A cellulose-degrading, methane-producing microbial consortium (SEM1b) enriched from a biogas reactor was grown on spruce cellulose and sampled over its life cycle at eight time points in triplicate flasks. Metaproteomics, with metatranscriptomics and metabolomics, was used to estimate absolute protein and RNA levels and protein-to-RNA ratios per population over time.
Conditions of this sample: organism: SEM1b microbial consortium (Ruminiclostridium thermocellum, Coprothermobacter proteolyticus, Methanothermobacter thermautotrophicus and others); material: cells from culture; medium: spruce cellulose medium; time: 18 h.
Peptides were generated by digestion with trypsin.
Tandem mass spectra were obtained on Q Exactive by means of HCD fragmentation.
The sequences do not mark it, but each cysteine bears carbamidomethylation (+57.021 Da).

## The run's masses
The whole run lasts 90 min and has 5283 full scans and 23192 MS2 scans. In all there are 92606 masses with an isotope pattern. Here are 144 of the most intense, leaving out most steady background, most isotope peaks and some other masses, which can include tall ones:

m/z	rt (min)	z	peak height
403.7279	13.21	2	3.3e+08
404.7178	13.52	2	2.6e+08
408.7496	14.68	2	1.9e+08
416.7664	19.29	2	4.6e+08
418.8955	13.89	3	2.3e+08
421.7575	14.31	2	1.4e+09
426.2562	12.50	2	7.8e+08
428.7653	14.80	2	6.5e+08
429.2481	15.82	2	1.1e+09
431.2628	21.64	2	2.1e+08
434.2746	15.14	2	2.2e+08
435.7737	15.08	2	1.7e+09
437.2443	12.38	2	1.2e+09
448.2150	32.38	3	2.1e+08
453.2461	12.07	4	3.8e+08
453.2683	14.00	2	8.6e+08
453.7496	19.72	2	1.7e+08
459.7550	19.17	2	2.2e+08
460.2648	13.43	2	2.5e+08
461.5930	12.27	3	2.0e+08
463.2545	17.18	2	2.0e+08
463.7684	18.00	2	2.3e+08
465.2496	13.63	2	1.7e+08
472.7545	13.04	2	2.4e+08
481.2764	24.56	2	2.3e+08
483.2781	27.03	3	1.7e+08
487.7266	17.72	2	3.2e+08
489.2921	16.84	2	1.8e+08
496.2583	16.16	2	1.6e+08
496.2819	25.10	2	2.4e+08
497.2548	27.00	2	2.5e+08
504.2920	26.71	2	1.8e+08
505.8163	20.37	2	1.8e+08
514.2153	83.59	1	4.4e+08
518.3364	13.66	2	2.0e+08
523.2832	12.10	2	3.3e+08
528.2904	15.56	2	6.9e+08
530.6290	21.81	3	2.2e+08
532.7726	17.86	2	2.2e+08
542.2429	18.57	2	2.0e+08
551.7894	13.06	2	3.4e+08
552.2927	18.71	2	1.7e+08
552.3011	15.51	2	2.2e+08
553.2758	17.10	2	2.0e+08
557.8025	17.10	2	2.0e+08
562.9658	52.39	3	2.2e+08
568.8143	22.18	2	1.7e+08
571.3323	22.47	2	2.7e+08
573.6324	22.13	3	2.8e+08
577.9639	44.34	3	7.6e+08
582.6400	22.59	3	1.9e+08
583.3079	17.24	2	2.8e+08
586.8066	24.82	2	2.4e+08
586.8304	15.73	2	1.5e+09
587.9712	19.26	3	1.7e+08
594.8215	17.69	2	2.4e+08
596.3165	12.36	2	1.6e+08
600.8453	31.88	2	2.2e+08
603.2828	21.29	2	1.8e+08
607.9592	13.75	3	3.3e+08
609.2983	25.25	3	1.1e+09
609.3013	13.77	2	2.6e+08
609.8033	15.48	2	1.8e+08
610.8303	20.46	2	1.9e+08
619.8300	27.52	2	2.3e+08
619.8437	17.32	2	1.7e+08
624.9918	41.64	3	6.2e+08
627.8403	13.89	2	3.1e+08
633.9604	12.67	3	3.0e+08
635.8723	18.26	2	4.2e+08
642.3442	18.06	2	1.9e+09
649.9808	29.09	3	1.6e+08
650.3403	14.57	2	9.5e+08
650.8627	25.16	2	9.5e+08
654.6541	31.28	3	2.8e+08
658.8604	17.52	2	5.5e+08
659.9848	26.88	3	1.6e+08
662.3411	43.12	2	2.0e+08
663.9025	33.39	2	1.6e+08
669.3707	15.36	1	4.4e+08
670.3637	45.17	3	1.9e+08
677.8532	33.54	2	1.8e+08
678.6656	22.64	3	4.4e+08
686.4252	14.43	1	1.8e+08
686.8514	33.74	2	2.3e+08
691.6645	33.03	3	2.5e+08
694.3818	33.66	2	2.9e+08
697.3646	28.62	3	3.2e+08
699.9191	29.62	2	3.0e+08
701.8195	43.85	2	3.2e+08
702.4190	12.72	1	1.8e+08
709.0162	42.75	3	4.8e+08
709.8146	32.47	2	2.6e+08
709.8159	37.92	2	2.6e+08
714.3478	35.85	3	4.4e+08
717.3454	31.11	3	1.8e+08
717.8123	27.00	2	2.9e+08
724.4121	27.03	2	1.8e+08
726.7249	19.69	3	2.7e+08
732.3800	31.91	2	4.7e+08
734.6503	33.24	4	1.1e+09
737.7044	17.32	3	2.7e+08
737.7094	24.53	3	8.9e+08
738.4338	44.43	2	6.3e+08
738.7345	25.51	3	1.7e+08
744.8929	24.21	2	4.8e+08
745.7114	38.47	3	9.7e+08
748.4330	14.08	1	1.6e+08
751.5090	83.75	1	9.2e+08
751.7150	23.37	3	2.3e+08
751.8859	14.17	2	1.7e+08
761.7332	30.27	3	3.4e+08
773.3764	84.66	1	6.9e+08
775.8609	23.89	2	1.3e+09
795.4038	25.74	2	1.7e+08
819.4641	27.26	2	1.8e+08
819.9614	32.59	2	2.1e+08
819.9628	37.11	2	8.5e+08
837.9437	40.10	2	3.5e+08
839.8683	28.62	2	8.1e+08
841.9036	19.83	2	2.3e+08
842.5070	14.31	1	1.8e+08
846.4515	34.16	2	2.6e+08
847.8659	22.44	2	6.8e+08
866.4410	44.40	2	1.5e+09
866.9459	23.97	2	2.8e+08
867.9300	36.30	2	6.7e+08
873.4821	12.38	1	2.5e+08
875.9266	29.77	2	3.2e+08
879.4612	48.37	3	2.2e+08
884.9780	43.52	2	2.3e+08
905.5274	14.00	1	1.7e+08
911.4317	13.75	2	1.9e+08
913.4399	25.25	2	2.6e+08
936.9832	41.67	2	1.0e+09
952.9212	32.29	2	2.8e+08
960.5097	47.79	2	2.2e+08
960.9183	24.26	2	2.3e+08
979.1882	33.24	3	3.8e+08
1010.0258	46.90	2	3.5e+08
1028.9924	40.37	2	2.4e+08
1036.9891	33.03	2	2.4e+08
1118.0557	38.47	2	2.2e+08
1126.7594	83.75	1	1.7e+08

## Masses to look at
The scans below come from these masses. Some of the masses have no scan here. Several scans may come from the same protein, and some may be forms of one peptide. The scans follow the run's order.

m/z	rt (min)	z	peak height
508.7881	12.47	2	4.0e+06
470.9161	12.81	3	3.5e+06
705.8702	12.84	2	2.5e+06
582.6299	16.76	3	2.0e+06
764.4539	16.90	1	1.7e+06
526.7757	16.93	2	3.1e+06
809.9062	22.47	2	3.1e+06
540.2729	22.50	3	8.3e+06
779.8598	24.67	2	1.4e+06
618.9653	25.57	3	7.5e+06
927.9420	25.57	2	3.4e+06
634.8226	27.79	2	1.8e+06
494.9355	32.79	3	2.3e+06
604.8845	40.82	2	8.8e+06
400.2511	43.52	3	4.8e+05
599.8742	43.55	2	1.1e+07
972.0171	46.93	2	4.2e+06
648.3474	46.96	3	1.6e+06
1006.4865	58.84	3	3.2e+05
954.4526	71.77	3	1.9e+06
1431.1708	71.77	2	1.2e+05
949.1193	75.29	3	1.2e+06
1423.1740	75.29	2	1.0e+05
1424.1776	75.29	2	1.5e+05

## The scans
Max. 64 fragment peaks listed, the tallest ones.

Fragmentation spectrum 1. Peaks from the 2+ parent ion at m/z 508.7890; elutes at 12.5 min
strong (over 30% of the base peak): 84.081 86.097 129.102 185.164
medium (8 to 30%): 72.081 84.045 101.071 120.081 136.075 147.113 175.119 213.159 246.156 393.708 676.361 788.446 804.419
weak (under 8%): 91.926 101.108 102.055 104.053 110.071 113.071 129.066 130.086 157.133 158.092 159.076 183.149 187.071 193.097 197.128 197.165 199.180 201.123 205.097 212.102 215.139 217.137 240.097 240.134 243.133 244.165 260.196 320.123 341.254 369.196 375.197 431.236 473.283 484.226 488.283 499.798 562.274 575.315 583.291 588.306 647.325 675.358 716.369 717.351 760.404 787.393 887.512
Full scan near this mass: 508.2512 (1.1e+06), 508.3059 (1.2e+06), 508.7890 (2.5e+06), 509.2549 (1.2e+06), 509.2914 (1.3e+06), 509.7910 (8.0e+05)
Best hit: LVQTSLEAR, high
From: CO-methylating acetyl-CoA synthase (TEPIRE1_0613, F4LVQ2, Tepidanaerobacter acetatoxydans)
Interpreted peaks: 175.119 [y1], 246.156 [y2], 375.197 [y3], 488.283 [y4], 575.315 [y5], 676.361 [y6], 804.419 [y7], 213.159 [b2], 158.092 [y1-17], 787.393 [y7-17], 393.708 [y7-18(2+)], 185.164 [a2], 201.123 [int SL], 215.139 [int LE-28], 243.133 [int LE], 72.081 [immonium V], 84.045 [immonium E-18], 86.097 [immonium L/I], 101.071 [immonium Q], 102.055 [immonium E]
Probable second peptide in the scan: KVIIMGAAGR/2 at m/z 508.31, with 341.254 [b3], 431.236 [y5], 562.274 [y6], 675.358 [y7], 788.446 [y8], 887.512 [y9]

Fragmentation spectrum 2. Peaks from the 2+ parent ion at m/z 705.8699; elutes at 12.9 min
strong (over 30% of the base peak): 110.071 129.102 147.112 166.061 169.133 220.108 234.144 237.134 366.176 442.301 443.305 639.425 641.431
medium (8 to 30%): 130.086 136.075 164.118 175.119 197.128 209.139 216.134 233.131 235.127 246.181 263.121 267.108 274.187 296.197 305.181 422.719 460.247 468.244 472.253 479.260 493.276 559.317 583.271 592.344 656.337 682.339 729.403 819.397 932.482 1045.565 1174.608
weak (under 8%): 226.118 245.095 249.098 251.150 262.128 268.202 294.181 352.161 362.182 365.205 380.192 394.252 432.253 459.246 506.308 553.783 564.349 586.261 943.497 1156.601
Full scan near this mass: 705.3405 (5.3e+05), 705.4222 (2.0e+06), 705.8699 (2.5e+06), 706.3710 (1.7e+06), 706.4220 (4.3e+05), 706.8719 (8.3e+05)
Best hit: VHELLHVDYASK, high
From: Hydrogenase, Fe-only (Cthe_0430, A3DCI9, Acetivibrio thermocellus)
Interpreted peaks: 147.112 [y1], 234.144 [y2], 305.181 [y3], 468.244 [y4], 583.271 [y5], 682.339 [y6], 819.397 [y7], 932.482 [y8], 1045.565 [y9], 1174.608 [y10], 656.337 [y11(2+)], 237.134 [b2], 366.176 [b3], 479.260 [b4], 592.344 [b5], 729.403 [b6], 365.205 [b6(2+)], 943.497 [b8], 472.253 [b8(2+)], 553.783 [b9(2+)], 129.102 [y1-18], 130.086 [y1-17], 216.134 [y2-18], 1156.601 [y10-18], 209.139 [a2], 564.349 [a5], 249.098 [int HE-18], 251.150 [int LH], 267.108 [int HE], 352.161 [int HVD], 362.182 [int HEL-18], 380.192 [int HEL], 493.276 [int HELL], 110.071 [immonium H], 136.075 [immonium Y]

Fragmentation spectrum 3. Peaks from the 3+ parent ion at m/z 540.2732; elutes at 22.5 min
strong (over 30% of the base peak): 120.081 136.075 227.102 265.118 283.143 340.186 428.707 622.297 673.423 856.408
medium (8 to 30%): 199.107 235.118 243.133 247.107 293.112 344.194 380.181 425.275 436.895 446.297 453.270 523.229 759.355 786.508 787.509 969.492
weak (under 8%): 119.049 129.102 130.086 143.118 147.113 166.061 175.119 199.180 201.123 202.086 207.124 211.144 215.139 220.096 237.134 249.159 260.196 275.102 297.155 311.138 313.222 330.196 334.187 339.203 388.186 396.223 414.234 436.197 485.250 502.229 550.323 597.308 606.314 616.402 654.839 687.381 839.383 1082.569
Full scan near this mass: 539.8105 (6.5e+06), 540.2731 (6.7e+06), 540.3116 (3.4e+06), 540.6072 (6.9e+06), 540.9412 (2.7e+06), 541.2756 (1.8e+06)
Best hit: FYPELLPHVSTCR, high
From: Hydrogenase, Fe-only (Cthe_0430, A3DCI9, Acetivibrio thermocellus)
Interpreted peaks: 175.119 [y1], 436.197 [y3], 523.229 [y4], 622.297 [y5], 759.355 [y6], 380.181 [y6(2+)], 856.408 [y7], 428.707 [y7(2+)], 969.492 [y8], 485.250 [y8(2+)], 1082.569 [y9], 606.314 [y10(2+)], 654.839 [y11(2+)], 436.895 [y11(3+)], 311.138 [b2], 839.383 [y7-17], 597.308 [y10-18(2+)], 283.143 [a2], 199.107 [int PE-28], 207.124 [int PH-28], 211.144 [int LP], 215.139 [int EL-28], 227.102 [int PE], 235.118 [int PH], 237.134 [int HV], 243.133 [int EL], 334.187 [int PHV], 340.186 [int PEL], 453.270 [int PELL], 550.323 [int PELLP], 687.381 [int PELLPH], 120.081 [immonium F], 136.075 [immonium Y]
Probable second peptide in the scan: EYLGGISVIK/2 at m/z 539.81, with 147.113 [y1], 260.196 [y2], 293.112 [b2], 446.297 [y4], 616.402 [y6], 673.423 [y7], 786.508 [y8]

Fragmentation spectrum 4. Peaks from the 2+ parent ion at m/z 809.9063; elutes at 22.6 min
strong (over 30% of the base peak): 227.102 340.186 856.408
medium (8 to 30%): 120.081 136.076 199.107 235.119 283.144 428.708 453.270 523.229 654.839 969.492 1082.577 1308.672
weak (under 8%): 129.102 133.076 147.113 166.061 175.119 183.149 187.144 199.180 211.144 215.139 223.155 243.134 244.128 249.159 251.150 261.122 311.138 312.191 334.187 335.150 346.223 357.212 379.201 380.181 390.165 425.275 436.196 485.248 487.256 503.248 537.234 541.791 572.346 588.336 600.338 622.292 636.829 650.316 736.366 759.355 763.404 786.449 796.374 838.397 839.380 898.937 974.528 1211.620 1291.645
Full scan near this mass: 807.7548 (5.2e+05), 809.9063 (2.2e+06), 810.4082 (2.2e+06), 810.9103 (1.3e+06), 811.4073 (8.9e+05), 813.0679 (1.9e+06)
Same neutral mass as scan 3, in a different charge state and at about the same time. Recurring here: scan 3's y6, y6(2+), y7, y7(2+), y8, y8(2+), y9 and y11(2+).
Best hit: FYPELLPHVSTCR, high
From: Hydrogenase, Fe-only (Cthe_0430, A3DCI9, Acetivibrio thermocellus)
Interpreted peaks: 175.119 [y1], 335.150 [y2], 436.196 [y3], 523.229 [y4], 622.292 [y5], 759.355 [y6], 380.181 [y6(2+)], 856.408 [y7], 428.708 [y7(2+)], 969.492 [y8], 485.248 [y8(2+)], 1082.577 [y9], 541.791 [y9(2+)], 1211.620 [y10], 1308.672 [y11], 654.839 [y11(2+)], 736.366 [y12(2+)], 311.138 [b2], 537.234 [b4], 650.316 [b5], 763.404 [b6], 838.397 [y7-18], 839.380 [y7-17], 1291.645 [y11-17], 283.144 [a2], 183.149 [int LP-28], 199.107 [int PE-28], 211.144 [int LP], 215.139 [int EL-28], 227.102 [int PE], 235.119 [int PH], 243.134 [int EL], 261.122 [int YP], 334.187 [int PHV], 340.186 [int PEL], 390.165 [int YPE], 453.270 [int PELL], 503.248 [int YPEL], 120.081 [immonium F], 136.076 [immonium Y]

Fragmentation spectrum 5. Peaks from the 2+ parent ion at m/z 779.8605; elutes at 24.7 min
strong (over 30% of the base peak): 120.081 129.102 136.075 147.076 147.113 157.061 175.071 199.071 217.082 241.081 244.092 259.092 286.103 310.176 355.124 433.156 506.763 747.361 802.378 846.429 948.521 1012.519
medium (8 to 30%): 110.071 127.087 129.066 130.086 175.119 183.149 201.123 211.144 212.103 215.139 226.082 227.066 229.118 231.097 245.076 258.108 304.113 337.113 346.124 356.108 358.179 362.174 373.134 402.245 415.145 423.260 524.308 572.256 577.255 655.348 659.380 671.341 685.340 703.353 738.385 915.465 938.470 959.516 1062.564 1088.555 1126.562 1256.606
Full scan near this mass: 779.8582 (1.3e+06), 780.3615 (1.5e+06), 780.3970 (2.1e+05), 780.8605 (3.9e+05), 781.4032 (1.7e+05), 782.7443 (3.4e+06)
Best hit: SSEENPLMM(+15.99)TLYK, low; SSEENPLM(+15.99)MTLYK, low
Same sequence; the site is what is uncertain.
From: Hydrogenase, Fe-only (Cthe_0430, A3DCI9, Acetivibrio thermocellus)
Interpreted peaks for the leading candidate: 147.113 [y1], 310.176 [y2], 423.260 [y3], 524.308 [y4], 671.341 [y5], 802.378 [y6], 915.465 [y7], 1012.519 [y8], 506.763 [y8(2+)], 1126.562 [y9], 175.071 [b2], 304.113 [b3], 433.156 [b4], 129.102 [y1-18], 130.086 [y1-17], 738.385 [y6-64], 948.521 [y8-64], 1062.564 [y9-64], 157.061 [b2-18], 286.103 [b3-18], 415.145 [b4-18], 147.076 [a2], 183.149 [int PL-28], 199.071 [int SE-18], 211.144 [int PL], 212.103 [int NP], 215.139 [int TL], 217.082 [int SE], 226.082 [int EN-18], 231.097 [int EE-28], 241.081 [int EE-18], 244.092 [int EN], 259.092 [int EE], 346.124 [int SEE], 355.124 [int EEN-18], 362.174 [int M(+15.99)TL], 373.134 [int EEN], 703.353 [int PLMM(+15.99)TL], 136.075 [immonium Y]

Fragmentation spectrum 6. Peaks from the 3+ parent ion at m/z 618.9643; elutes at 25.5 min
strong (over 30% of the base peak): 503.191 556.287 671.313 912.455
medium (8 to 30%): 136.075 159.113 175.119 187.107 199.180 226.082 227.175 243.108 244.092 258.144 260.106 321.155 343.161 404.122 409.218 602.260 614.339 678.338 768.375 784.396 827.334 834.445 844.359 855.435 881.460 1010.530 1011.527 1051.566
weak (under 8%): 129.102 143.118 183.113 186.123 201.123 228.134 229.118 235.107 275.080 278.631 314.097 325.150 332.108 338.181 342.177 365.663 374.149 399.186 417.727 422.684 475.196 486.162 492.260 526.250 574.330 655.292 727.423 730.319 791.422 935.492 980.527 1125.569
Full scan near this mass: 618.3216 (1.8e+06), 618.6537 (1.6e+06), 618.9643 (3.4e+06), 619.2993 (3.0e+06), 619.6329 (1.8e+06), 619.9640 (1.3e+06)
Best hit: VCNEVQNVGAIDFAYR, high
From: Hydrogenase, Fe-only (Cthe_0430, A3DCI9, Acetivibrio thermocellus)
Interpreted peaks: 175.119 [y1], 338.181 [y2], 409.218 [y3], 556.287 [y4], 671.313 [y5], 784.396 [y6], 855.435 [y7], 912.455 [y8], 1011.527 [y9], 1125.569 [y10], 260.106 [b2], 374.149 [b3], 503.191 [b4], 602.260 [b5], 730.319 [b6], 844.359 [b7], 321.155 [y2-17], 486.162 [b4-17], 827.334 [b7-17], 475.196 [a4], 201.123 [int EV-28], 226.082 [int NE-18], 228.134 [int VQ], 229.118 [int EV], 235.107 [int AY], 243.108 [int QN], 244.092 [int NE], 275.080 [int CN], 325.150 [int NEV-18], 342.177 [int VQN], 343.161 [int NEV], 404.122 [int CNE], 136.075 [immonium Y]

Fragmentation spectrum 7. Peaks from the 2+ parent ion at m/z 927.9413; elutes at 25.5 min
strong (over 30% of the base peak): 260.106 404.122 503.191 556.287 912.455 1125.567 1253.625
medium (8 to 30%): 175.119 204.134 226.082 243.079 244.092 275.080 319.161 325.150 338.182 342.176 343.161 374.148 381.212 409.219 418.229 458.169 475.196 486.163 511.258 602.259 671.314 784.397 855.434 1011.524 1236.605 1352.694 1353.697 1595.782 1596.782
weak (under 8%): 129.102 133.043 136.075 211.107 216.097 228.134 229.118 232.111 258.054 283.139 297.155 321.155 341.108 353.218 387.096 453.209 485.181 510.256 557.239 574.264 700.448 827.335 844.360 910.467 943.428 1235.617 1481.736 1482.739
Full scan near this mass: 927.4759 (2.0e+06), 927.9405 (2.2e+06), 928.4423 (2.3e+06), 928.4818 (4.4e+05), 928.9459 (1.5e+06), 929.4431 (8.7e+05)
Same neutral mass as scan 6, in a different charge state and at about the same time. Shared peaks include that scan's y3, y4, y5, y6, y7, y8, y9 and y10.
Best hit: VCNEVQNVGAIDFAYR, high
From: Hydrogenase, Fe-only (Cthe_0430, A3DCI9, Acetivibrio thermocellus)
Interpreted peaks: 175.119 [y1], 338.182 [y2], 409.219 [y3], 556.287 [y4], 671.314 [y5], 784.397 [y6], 855.434 [y7], 912.455 [y8], 1011.524 [y9], 1125.567 [y10], 1253.625 [y11], 1352.694 [y12], 1481.736 [y13], 1595.782 [y14], 260.106 [b2], 374.148 [b3], 503.191 [b4], 602.259 [b5], 844.360 [b7], 943.428 [b8], 321.155 [y2-17], 1235.617 [y11-18], 1236.605 [y11-17], 485.181 [b4-18], 486.163 [b4-17], 827.335 [b7-17], 232.111 [a2], 475.196 [a4], 574.264 [a5], 211.107 [int EV-18], 216.097 [int NE-28], 226.082 [int NE-18], 228.134 [int VQ], 229.118 [int EV], 244.092 [int NE], 275.080 [int CN], 325.150 [int NEV-18], 342.176 [int VQN], 343.161 [int NEV], 404.122 [int CNE], 133.043 [immonium C(cam)], 136.075 [immonium Y], 1353.697 [y12 iso1], 1482.739 [y13 iso1], 1596.782 [y14 iso1]

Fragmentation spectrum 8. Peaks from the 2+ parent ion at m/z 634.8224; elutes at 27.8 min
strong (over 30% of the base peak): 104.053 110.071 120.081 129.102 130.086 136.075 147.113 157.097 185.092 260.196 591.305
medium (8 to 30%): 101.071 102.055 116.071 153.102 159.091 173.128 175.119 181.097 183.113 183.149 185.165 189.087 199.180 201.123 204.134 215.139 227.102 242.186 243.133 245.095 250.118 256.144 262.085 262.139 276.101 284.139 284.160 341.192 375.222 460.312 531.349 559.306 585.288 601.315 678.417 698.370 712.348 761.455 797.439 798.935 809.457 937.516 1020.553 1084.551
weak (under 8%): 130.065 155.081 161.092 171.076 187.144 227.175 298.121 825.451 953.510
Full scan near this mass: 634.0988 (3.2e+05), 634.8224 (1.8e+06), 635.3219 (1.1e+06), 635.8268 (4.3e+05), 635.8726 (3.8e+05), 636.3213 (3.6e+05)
Best hit: SPMQM(+15.99)FASIIK, medium; SPM(+15.99)QMFASIIK, very low
Same sequence; the site is what is uncertain.
From: Hydrogenase, Fe-only (Cthe_0430, A3DCI9, Acetivibrio thermocellus)
Interpreted peaks for the leading candidate: 147.113 [y1], 260.196 [y2], 460.312 [y4], 531.349 [y5], 678.417 [y6], 825.451 [y7], 953.510 [y8], 1084.551 [y9], 591.305 [y10(2+)], 185.092 [b2], 129.102 [y1-18], 130.086 [y1-17], 242.186 [y2-18], 761.455 [y7-64], 1020.553 [y9-64], 559.306 [y10-64(2+)], 298.121 [b3-18], 157.097 [a2], 173.128 [int SI-28], 183.113 [int SI-18], 199.180 [int II-28], 201.123 [int SI], 227.175 [int II], 276.101 [int QM(+15.99)], 101.071 [immonium Q], 104.053 [immonium M], 120.081 [immonium F]

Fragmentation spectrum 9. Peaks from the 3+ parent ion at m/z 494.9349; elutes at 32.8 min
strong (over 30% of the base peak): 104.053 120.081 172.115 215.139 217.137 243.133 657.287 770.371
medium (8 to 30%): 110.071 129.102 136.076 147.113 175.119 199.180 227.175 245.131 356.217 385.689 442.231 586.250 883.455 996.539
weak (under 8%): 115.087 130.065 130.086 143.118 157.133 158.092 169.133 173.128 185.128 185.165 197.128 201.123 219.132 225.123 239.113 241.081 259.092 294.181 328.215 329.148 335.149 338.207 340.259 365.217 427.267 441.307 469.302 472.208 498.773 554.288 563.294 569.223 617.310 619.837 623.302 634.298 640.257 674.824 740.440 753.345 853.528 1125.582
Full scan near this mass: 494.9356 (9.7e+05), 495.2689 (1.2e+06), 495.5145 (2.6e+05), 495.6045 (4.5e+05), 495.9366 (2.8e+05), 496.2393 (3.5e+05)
Best hit: MILELLLANHCR, high
From: Hydrogenase, Fe-only (Cthe_0430, A3DCI9, Acetivibrio thermocellus)
Interpreted peaks: 175.119 [y1], 335.149 [y2], 472.208 [y3], 586.250 [y4], 657.287 [y5], 329.148 [y5(2+)], 770.371 [y6], 385.689 [y6(2+)], 883.455 [y7], 442.231 [y7(2+)], 996.539 [y8], 498.773 [y8(2+)], 1125.582 [y9], 563.294 [y9(2+)], 619.837 [y10(2+)], 245.131 [b2], 158.092 [y1-17], 569.223 [y4-17], 640.257 [y5-17], 753.345 [y6-17], 554.288 [y9-18(2+)], 217.137 [a2], 157.133 [int LA-28], 185.128 [int LA], 199.180 [int IL-28], 215.139 [int LE-28], 225.123 [int LE-18], 227.175 [int IL], 243.133 [int LE], 338.207 [int ILE-18], 340.259 [int LLL], 356.217 [int ILE], 469.302 [int ILEL], 104.053 [immonium M], 110.071 [immonium H]

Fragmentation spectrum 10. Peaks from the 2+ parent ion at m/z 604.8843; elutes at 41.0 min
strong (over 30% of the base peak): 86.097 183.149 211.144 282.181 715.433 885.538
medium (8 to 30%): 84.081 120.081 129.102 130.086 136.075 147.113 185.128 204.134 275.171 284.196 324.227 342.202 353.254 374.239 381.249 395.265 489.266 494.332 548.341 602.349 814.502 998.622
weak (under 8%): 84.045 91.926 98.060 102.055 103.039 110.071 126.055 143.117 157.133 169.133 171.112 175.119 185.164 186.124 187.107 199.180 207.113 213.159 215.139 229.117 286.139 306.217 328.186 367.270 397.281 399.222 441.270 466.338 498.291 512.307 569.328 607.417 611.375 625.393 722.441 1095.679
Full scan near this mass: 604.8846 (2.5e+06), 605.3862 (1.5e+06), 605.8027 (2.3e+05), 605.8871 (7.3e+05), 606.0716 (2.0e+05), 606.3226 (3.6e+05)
Best hit: LPLAIIVDVAGK, medium; LPLAIVIDVAGK, very low
Two adjacent residues could be the other way round.
From: CO-methylating acetyl-CoA synthase (TEPIRE1_0613, F4LVQ2, Tepidanaerobacter acetatoxydans), if the peptide is right
Interpreted peaks for the leading candidate: 147.113 [y1], 204.134 [y2], 275.171 [y3], 374.239 [y4], 489.266 [y5], 814.502 [y8], 885.538 [y9], 998.622 [y10], 1095.679 [y11], 548.341 [y11(2+)], 211.144 [b2], 324.227 [b3], 395.265 [b4], 129.102 [y1-18], 130.086 [y1-17], 186.124 [y2-18], 187.107 [y2-17], 306.217 [b3-18], 183.149 [a2], 367.270 [a4], 143.117 [int VA-28], 157.133 [int LA-28], 171.112 [int VA], 185.128 [int LA], 185.164 [int IV-28], 213.159 [int IV], 282.181 [int PLA], 286.139 [int DVA], 328.186 [int IVD], 397.281 [int AIIV], 441.270 [int IIVD], 607.417 [int PLAIIV], 84.081 [immonium K-17], 86.097 [immonium L/I]

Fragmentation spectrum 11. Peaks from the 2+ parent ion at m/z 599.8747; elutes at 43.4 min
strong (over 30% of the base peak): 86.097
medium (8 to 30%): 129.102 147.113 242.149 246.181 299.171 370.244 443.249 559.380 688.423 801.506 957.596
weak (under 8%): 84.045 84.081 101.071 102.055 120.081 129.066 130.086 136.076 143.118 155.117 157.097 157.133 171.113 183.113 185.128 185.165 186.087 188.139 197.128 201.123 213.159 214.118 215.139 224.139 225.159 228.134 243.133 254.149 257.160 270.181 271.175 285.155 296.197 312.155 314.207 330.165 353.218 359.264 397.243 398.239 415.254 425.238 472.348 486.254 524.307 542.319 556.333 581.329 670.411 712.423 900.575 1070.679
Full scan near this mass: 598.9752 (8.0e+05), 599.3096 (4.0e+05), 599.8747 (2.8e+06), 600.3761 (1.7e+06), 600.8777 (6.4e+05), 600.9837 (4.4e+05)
Best hit: GAIGVIESLIVK, high
From: CO-methylating acetyl-CoA synthase (TEPIRE1_0613, F4LVQ2, Tepidanaerobacter acetatoxydans)
Interpreted peaks: 147.113 [y1], 246.181 [y2], 359.264 [y3], 472.348 [y4], 559.380 [y5], 688.423 [y6], 801.506 [y7], 900.575 [y8], 957.596 [y9], 1070.679 [y10], 129.066 [b2], 242.149 [b3], 299.171 [b4], 398.239 [b5], 129.102 [y1-18], 130.086 [y1-17], 670.411 [y6-18], 224.139 [b3-18], 101.071 [a2], 271.175 [a4], 370.244 [a5], 143.118 [int IG-28], 157.097 [int GV], 157.133 [int AI-28], 171.113 [int IG], 183.113 [int SL-18], 185.128 [int AI], 185.165 [int VI-28], 201.123 [int SL], 213.159 [int VI], 215.139 [int IE-28], 243.133 [int IE], 270.181 [int IGV], 296.197 [int SLI-18], 312.155 [int IES-18], 314.207 [int SLI], 330.165 [int IES], 443.249 [int IESL], 84.045 [immonium E-18], 84.081 [immonium K-17], 86.097 [immonium L/I], 102.055 [immonium E]

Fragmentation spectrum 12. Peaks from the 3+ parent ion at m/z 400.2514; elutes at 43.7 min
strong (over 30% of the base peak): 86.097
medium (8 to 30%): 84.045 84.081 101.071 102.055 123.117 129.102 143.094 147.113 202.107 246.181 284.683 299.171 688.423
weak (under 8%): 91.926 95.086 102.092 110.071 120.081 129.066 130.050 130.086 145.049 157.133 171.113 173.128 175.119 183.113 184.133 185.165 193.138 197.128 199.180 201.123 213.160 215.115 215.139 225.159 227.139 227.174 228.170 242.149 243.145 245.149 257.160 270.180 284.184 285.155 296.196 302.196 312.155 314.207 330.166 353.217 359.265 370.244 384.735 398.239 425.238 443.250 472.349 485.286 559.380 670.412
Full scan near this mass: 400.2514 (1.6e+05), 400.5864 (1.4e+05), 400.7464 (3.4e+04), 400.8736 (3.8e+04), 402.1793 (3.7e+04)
Same neutral mass as scan 11, in a different charge state and at about the same time. Recurring here: that scan's b4, b5, y1, y2, y3, y4, y5 and y6.
Best hit: GAIGVIESLIVK, high
From: CO-methylating acetyl-CoA synthase (TEPIRE1_0613, F4LVQ2, Tepidanaerobacter acetatoxydans)
Interpreted peaks: 147.113 [y1], 246.181 [y2], 359.265 [y3], 472.349 [y4], 559.380 [y5], 688.423 [y6], 129.066 [b2], 242.149 [b3], 299.171 [b4], 398.239 [b5], 129.102 [y1-18], 130.086 [y1-17], 228.170 [y2-18], 670.412 [y6-18], 101.071 [a2], 370.244 [a5], 171.113 [int IG], 173.128 [int SL-28], 183.113 [int SL-18], 185.165 [int VI-28], 199.180 [int LI-28], 201.123 [int SL], 213.160 [int VI], 227.174 [int LI], 270.180 [int IGV], 296.196 [int SLI-18], 312.155 [int IES-18], 314.207 [int SLI], 330.166 [int IES], 443.250 [int IESL], 84.045 [immonium E-18], 84.081 [immonium K-17], 86.097 [immonium L/I], 102.055 [immonium E]

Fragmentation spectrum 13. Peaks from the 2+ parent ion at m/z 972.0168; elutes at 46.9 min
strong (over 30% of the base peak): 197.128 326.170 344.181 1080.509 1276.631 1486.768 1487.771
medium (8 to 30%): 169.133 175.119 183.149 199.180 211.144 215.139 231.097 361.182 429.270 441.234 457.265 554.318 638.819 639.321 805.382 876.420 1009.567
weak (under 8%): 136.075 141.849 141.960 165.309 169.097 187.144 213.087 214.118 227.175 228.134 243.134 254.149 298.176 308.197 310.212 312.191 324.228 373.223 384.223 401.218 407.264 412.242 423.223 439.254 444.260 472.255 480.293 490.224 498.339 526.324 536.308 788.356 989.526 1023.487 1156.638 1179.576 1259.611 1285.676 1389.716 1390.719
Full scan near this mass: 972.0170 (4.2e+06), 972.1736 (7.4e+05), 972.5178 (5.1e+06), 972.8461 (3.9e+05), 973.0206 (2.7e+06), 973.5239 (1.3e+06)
Best hit: ITEIPIPVGFAPAFEGER, high
From: CO-methylating acetyl-CoA synthase (TEPIRE1_0613, F4LVQ2, Tepidanaerobacter acetatoxydans)
Interpreted peaks: 175.119 [y1], 361.182 [y3], 490.224 [y4], 805.382 [y7], 876.420 [y8], 1023.487 [y9], 1080.509 [y10], 1179.576 [y11], 1276.631 [y12], 638.819 [y12(2+)], 1389.716 [y13], 1486.768 [y14], 215.139 [b2], 344.181 [b3], 457.265 [b4], 554.318 [b5], 788.356 [y7-17], 1259.611 [y12-17], 197.128 [b2-18], 326.170 [b3-18], 439.254 [b4-18], 536.308 [b5-18], 187.144 [a2], 429.270 [a4], 526.324 [a5], 169.097 [int AP], 183.149 [int IP-28], 211.144 [int IP], 213.087 [int TE-18], 231.097 [int TE], 243.134 [int EI], 254.149 [int PVG], 308.197 [int PIP], 310.212 [int IPV], 324.228 [int IPI], 401.218 [int PVGF], 407.264 [int PIPV], 441.234 [int TEIP], 472.255 [int PVGFA], 639.321 [y12(2+) iso1], 1390.719 [y13 iso1], 1487.771 [y14 iso1]

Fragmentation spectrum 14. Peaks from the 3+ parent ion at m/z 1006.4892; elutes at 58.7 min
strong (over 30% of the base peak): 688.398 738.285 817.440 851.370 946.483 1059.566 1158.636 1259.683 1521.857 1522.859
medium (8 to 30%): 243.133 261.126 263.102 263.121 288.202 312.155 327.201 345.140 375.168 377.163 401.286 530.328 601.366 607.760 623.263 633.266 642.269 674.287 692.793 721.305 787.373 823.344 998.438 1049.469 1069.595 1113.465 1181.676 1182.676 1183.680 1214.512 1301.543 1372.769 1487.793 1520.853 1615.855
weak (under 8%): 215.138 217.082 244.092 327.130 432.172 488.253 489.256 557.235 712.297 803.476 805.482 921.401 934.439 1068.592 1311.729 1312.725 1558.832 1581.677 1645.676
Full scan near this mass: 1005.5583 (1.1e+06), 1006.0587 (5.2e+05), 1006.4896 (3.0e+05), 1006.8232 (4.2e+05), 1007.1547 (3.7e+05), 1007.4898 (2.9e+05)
Best hit: RM(+15.99)GFDDIFDTSTGADLTVLEESAELLR, high
From: Hydrogenase, Fe-only (Cthe_0430, A3DCI9, Acetivibrio thermocellus)
Interpreted peaks: 288.202 [y2], 401.286 [y3], 530.328 [y4], 601.366 [y5], 688.398 [y6], 817.440 [y7], 946.483 [y8], 1059.566 [y9], 1158.636 [y10], 1259.683 [y11], 1372.769 [y12], 1487.793 [y13], 1558.832 [y14], 1615.855 [y15], 623.263 [b5], 738.285 [b6], 851.370 [b7], 998.438 [b8], 1113.465 [b9], 557.235 [b9(2+)], 1214.512 [b10], 607.760 [b10(2+)], 1301.543 [b11], 1645.676 [b15], 823.344 [b15(2+)], 674.287 [b6-64], 787.373 [b7-64], 934.439 [b8-64], 1049.469 [b9-64], 642.269 [b11-18(2+)], 692.793 [b12-18(2+)], 721.305 [b13-18(2+)], 1581.677 [b15-64], 921.401 [b17-18(2+)], 215.138 [int LT], 217.082 [int DT], 243.133 [int LE], 244.092 [int GAD], 263.102 [int FD], 345.140 [int TGAD]

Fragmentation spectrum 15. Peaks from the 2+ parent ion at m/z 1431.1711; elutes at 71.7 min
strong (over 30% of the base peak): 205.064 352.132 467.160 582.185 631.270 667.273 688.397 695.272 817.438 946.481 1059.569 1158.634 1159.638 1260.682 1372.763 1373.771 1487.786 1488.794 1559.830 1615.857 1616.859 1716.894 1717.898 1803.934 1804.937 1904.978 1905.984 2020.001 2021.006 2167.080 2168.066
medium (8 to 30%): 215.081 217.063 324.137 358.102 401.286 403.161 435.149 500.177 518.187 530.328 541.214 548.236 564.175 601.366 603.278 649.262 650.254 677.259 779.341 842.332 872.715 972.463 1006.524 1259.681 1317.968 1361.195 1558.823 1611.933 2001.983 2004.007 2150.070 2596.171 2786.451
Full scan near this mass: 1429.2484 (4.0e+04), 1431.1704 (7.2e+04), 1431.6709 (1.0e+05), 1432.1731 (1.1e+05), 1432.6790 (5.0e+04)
Against scan 14, this peptide measures about 156.12 Da lighter. Recurring here: that scan's y8, y9, y10, y11, y12, y13, y14 and y15. Shifted by that mass: that scan's b8 to 842.332 (b7 here).
Best hit: M(+15.99)GFDDIFDTSTGADLTVLEESAELLR, high
From: Hydrogenase, Fe-only (Cthe_0430, A3DCI9, Acetivibrio thermocellus)
Interpreted peaks: 401.286 [y3], 530.328 [y4], 601.366 [y5], 688.397 [y6], 817.438 [y7], 946.481 [y8], 1059.569 [y9], 1158.634 [y10], 1259.681 [y11], 1372.763 [y12], 1487.786 [y13], 1558.823 [y14], 1615.857 [y15], 1716.894 [y16], 1803.934 [y17], 1904.978 [y18], 2020.001 [y19], 2167.080 [y20], 205.064 [b2], 352.132 [b3], 467.160 [b4], 582.185 [b5], 695.272 [b6], 842.332 [b7], 2001.983 [y19-18], 403.161 [b4-64], 518.187 [b5-64], 564.175 [b5-18], 631.270 [b6-64], 677.259 [b6-18], 324.137 [a3], 667.273 [a6], 435.149 [int GFDD], 1159.638 [y10 iso1], 1373.771 [y12 iso1], 1488.794 [y13 iso1], 1616.859 [y15 iso1], 1717.898 [y16 iso1], 1804.937 [y17 iso1], 2168.066 [y20 iso1]

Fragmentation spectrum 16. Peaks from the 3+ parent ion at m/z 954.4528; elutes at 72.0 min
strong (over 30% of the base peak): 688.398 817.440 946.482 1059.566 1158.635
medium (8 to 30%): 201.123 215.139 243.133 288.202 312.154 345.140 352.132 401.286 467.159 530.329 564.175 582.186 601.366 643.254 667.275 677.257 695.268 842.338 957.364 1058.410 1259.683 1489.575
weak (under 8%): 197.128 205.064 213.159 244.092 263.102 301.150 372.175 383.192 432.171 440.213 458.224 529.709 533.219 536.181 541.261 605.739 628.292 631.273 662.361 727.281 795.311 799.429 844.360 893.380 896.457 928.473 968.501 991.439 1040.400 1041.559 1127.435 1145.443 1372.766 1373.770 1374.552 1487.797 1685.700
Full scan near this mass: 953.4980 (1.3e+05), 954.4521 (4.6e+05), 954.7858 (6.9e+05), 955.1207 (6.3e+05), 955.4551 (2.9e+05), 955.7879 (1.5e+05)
The same neutral mass as scan 15, in a different charge state and at about the same time. Recurring here: scan 15's y6, y7, y8, y9, y10, y11, y12 and y13.
Best hit: M(+15.99)GFDDIFDTSTGADLTVLEESAELLR, high
From: Hydrogenase, Fe-only (Cthe_0430, A3DCI9, Acetivibrio thermocellus)
Interpreted peaks: 288.202 [y2], 401.286 [y3], 530.329 [y4], 601.366 [y5], 688.398 [y6], 817.440 [y7], 946.482 [y8], 1059.566 [y9], 1158.635 [y10], 1259.683 [y11], 1372.766 [y12], 1487.797 [y13], 205.064 [b2], 352.132 [b3], 467.159 [b4], 582.186 [b5], 695.268 [b6], 842.338 [b7], 957.364 [b8], 1058.410 [b9], 1145.443 [b10], 1374.552 [b13], 1489.575 [b14], 799.429 [y7-18], 928.473 [y8-18], 1041.559 [y9-18], 564.175 [b5-18], 631.273 [b6-64], 677.257 [b6-18], 1040.400 [b9-18], 1127.435 [b10-18], 1685.700 [b16-18], 667.275 [a6], 197.128 [int LT-18], 201.123 [int TV], 213.159 [int VL], 215.139 [int LT], 243.133 [int LE], 244.092 [int GAD], 263.102 [int FD], 345.140 [int TGAD], 372.175 [int LEE], 1373.770 [y12 iso1]

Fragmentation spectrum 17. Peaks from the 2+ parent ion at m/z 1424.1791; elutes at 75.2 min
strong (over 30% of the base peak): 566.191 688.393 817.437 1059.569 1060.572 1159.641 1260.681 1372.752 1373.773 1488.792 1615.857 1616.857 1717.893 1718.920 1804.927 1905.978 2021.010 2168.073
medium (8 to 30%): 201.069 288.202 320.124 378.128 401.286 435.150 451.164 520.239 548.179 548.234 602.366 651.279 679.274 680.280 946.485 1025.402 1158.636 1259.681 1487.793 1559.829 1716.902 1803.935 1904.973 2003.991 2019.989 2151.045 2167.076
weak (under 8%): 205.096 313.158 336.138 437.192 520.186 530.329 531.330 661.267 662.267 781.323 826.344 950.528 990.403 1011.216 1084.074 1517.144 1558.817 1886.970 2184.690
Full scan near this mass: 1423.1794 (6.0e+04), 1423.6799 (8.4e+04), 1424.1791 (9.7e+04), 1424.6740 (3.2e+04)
Best hit: MGFDDIFDTSTGADLTVLEESAELLR with an M+2 precursor, high
From: Hydrogenase, Fe-only (Cthe_0430, A3DCI9, Acetivibrio thermocellus)
Interpreted peaks: 288.202 [y2], 401.286 [y3], 530.329 [y4], 688.393 [y6], 817.437 [y7], 946.485 [y8], 1059.569 [y9], 1158.636 [y10], 1259.681 [y11], 1372.752 [y12], 1487.793 [y13], 1558.817 [y14], 1615.857 [y15], 1716.902 [y16], 1803.935 [y17], 1904.973 [y18], 2019.989 [y19], 2167.076 [y20], 336.138 [b3], 451.164 [b4], 566.191 [b5], 679.274 [b6], 826.344 [b7], 1886.970 [y18-18], 548.179 [b5-18], 661.267 [b6-18], 651.279 [a6], 320.124 [int GFD], 378.128 [int FDD], 435.150 [int GFDD], 531.330 [y4 iso1], 662.267 [b6-18 iso1], 680.280 [b6 iso1], 1060.572 [y9 iso1], 1159.641 [y10 iso1], 1260.681 [y11 iso1], 1488.792 [y13 iso1], 1559.829 [y14 iso1], 1616.857 [y15 iso1], 1717.893 [y16 iso1], 1804.927 [y17 iso1], 1905.978 [y18 iso1], 2168.073 [y20 iso1]

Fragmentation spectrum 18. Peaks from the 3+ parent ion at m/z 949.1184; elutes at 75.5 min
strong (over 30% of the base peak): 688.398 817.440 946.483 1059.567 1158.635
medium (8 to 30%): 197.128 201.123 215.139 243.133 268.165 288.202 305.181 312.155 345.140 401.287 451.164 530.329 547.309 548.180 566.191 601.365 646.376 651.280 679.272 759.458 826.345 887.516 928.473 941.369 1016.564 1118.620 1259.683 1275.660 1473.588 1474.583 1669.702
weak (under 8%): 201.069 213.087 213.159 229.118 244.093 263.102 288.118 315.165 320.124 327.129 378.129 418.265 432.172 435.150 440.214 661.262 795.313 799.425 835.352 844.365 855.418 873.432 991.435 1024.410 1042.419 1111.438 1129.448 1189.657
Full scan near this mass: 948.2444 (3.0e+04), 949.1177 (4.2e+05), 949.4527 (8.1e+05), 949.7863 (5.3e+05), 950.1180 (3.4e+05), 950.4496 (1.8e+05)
Relative to scan 15, the neutral mass is about 15.99 Da lighter. Shared peaks include that scan's y4, y5, y6, y7, y8, y9, y10 and y11. Moved by the same mass: scan 15's b4 to 451.164, b5 to 566.191, b6 to 679.272, b7 to 826.345.
Best hit: MGFDDIFDTSTGADLTVLEESAELLR, high
From: Hydrogenase, Fe-only (Cthe_0430, A3DCI9, Acetivibrio thermocellus)
Interpreted peaks: 288.202 [y2], 401.287 [y3], 530.329 [y4], 601.365 [y5], 688.398 [y6], 817.440 [y7], 946.483 [y8], 1059.567 [y9], 1158.635 [y10], 1259.683 [y11], 451.164 [b4], 566.191 [b5], 679.272 [b6], 826.345 [b7], 941.369 [b8], 1042.419 [b9], 1129.448 [b10], 1473.588 [b14], 799.425 [y7-18], 928.473 [y8-18], 548.180 [b5-18], 661.262 [b6-18], 1024.410 [b9-18], 1111.438 [b10-18], 1669.702 [b16-18], 651.280 [a6], 197.128 [int LT-18], 201.123 [int TV], 213.159 [int VL], 215.139 [int LT], 229.118 [int DI], 243.133 [int LE], 244.093 [int GAD], 263.102 [int FD], 288.118 [int ESA], 320.124 [int GFD], 345.140 [int TGAD], 378.129 [int FDD], 435.150 [int GFDD], 1474.583 [b14 iso1]

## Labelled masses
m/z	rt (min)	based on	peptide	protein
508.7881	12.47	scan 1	LVQTSLEAR	CO-methylating acetyl-CoA synthase (F4LVQ2)
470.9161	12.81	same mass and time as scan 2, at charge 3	VHELLHVDYASK	Hydrogenase, Fe-only (A3DCI9)
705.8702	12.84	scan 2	VHELLHVDYASK	Hydrogenase, Fe-only (A3DCI9)
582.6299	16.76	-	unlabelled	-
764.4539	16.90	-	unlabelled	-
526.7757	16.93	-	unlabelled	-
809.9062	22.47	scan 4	FYPELLPHVSTCR	Hydrogenase, Fe-only (A3DCI9)
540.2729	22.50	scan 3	FYPELLPHVSTCR	Hydrogenase, Fe-only (A3DCI9)
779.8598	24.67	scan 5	SSEENPLMM(+15.99)TLYK (site uncertain)	Hydrogenase, Fe-only (A3DCI9)
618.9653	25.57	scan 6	VCNEVQNVGAIDFAYR	Hydrogenase, Fe-only (A3DCI9)
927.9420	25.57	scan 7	VCNEVQNVGAIDFAYR	Hydrogenase, Fe-only (A3DCI9)
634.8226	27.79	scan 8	SPMQM(+15.99)FASIIK (site uncertain)	Hydrogenase, Fe-only (A3DCI9)
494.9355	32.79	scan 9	MILELLLANHCR	Hydrogenase, Fe-only (A3DCI9)
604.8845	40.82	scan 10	LPLAIIVDVAGK (uncertain)	CO-methylating acetyl-CoA synthase (F4LVQ2), if the peptide is right
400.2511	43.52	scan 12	GAIGVIESLIVK	CO-methylating acetyl-CoA synthase (F4LVQ2)
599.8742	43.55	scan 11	GAIGVIESLIVK	CO-methylating acetyl-CoA synthase (F4LVQ2)
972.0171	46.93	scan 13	ITEIPIPVGFAPAFEGER	CO-methylating acetyl-CoA synthase (F4LVQ2)
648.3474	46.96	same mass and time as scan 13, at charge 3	ITEIPIPVGFAPAFEGER	CO-methylating acetyl-CoA synthase (F4LVQ2)
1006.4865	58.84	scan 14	RM(+15.99)GFDDIFDTSTGADLTVLEESAELLR	Hydrogenase, Fe-only (A3DCI9)
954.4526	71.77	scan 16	M(+15.99)GFDDIFDTSTGADLTVLEESAELLR	Hydrogenase, Fe-only (A3DCI9)
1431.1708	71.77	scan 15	M(+15.99)GFDDIFDTSTGADLTVLEESAELLR	Hydrogenase, Fe-only (A3DCI9)
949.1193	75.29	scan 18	MGFDDIFDTSTGADLTVLEESAELLR	Hydrogenase, Fe-only (A3DCI9)
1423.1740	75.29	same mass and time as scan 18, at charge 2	MGFDDIFDTSTGADLTVLEESAELLR	Hydrogenase, Fe-only (A3DCI9)
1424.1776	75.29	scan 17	MGFDDIFDTSTGADLTVLEESAELLR with an M+2 precursor	Hydrogenase, Fe-only (A3DCI9)

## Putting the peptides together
- Scans 1, 11, 12 and 13: 3 peptides of CO-methylating acetyl-CoA synthase (TEPIRE1_0613, F4LVQ2, Tepidanaerobacter acetatoxydans). These scans cover residues 63-74, 278-286 and 292-309 of its 707 residues. Scan 10 may belong here too.
- Scans 2, 3, 4, 5, 6, 7, 8, 9, 14, 15, 16, 17 and 18: 8 peptides of Hydrogenase, Fe-only (Cthe_0430, A3DCI9, Acetivibrio thermocellus). These scans cover residues 87-98, 157-172, 260-286, 312-335, 532-544 and 551-562 of its 566 residues.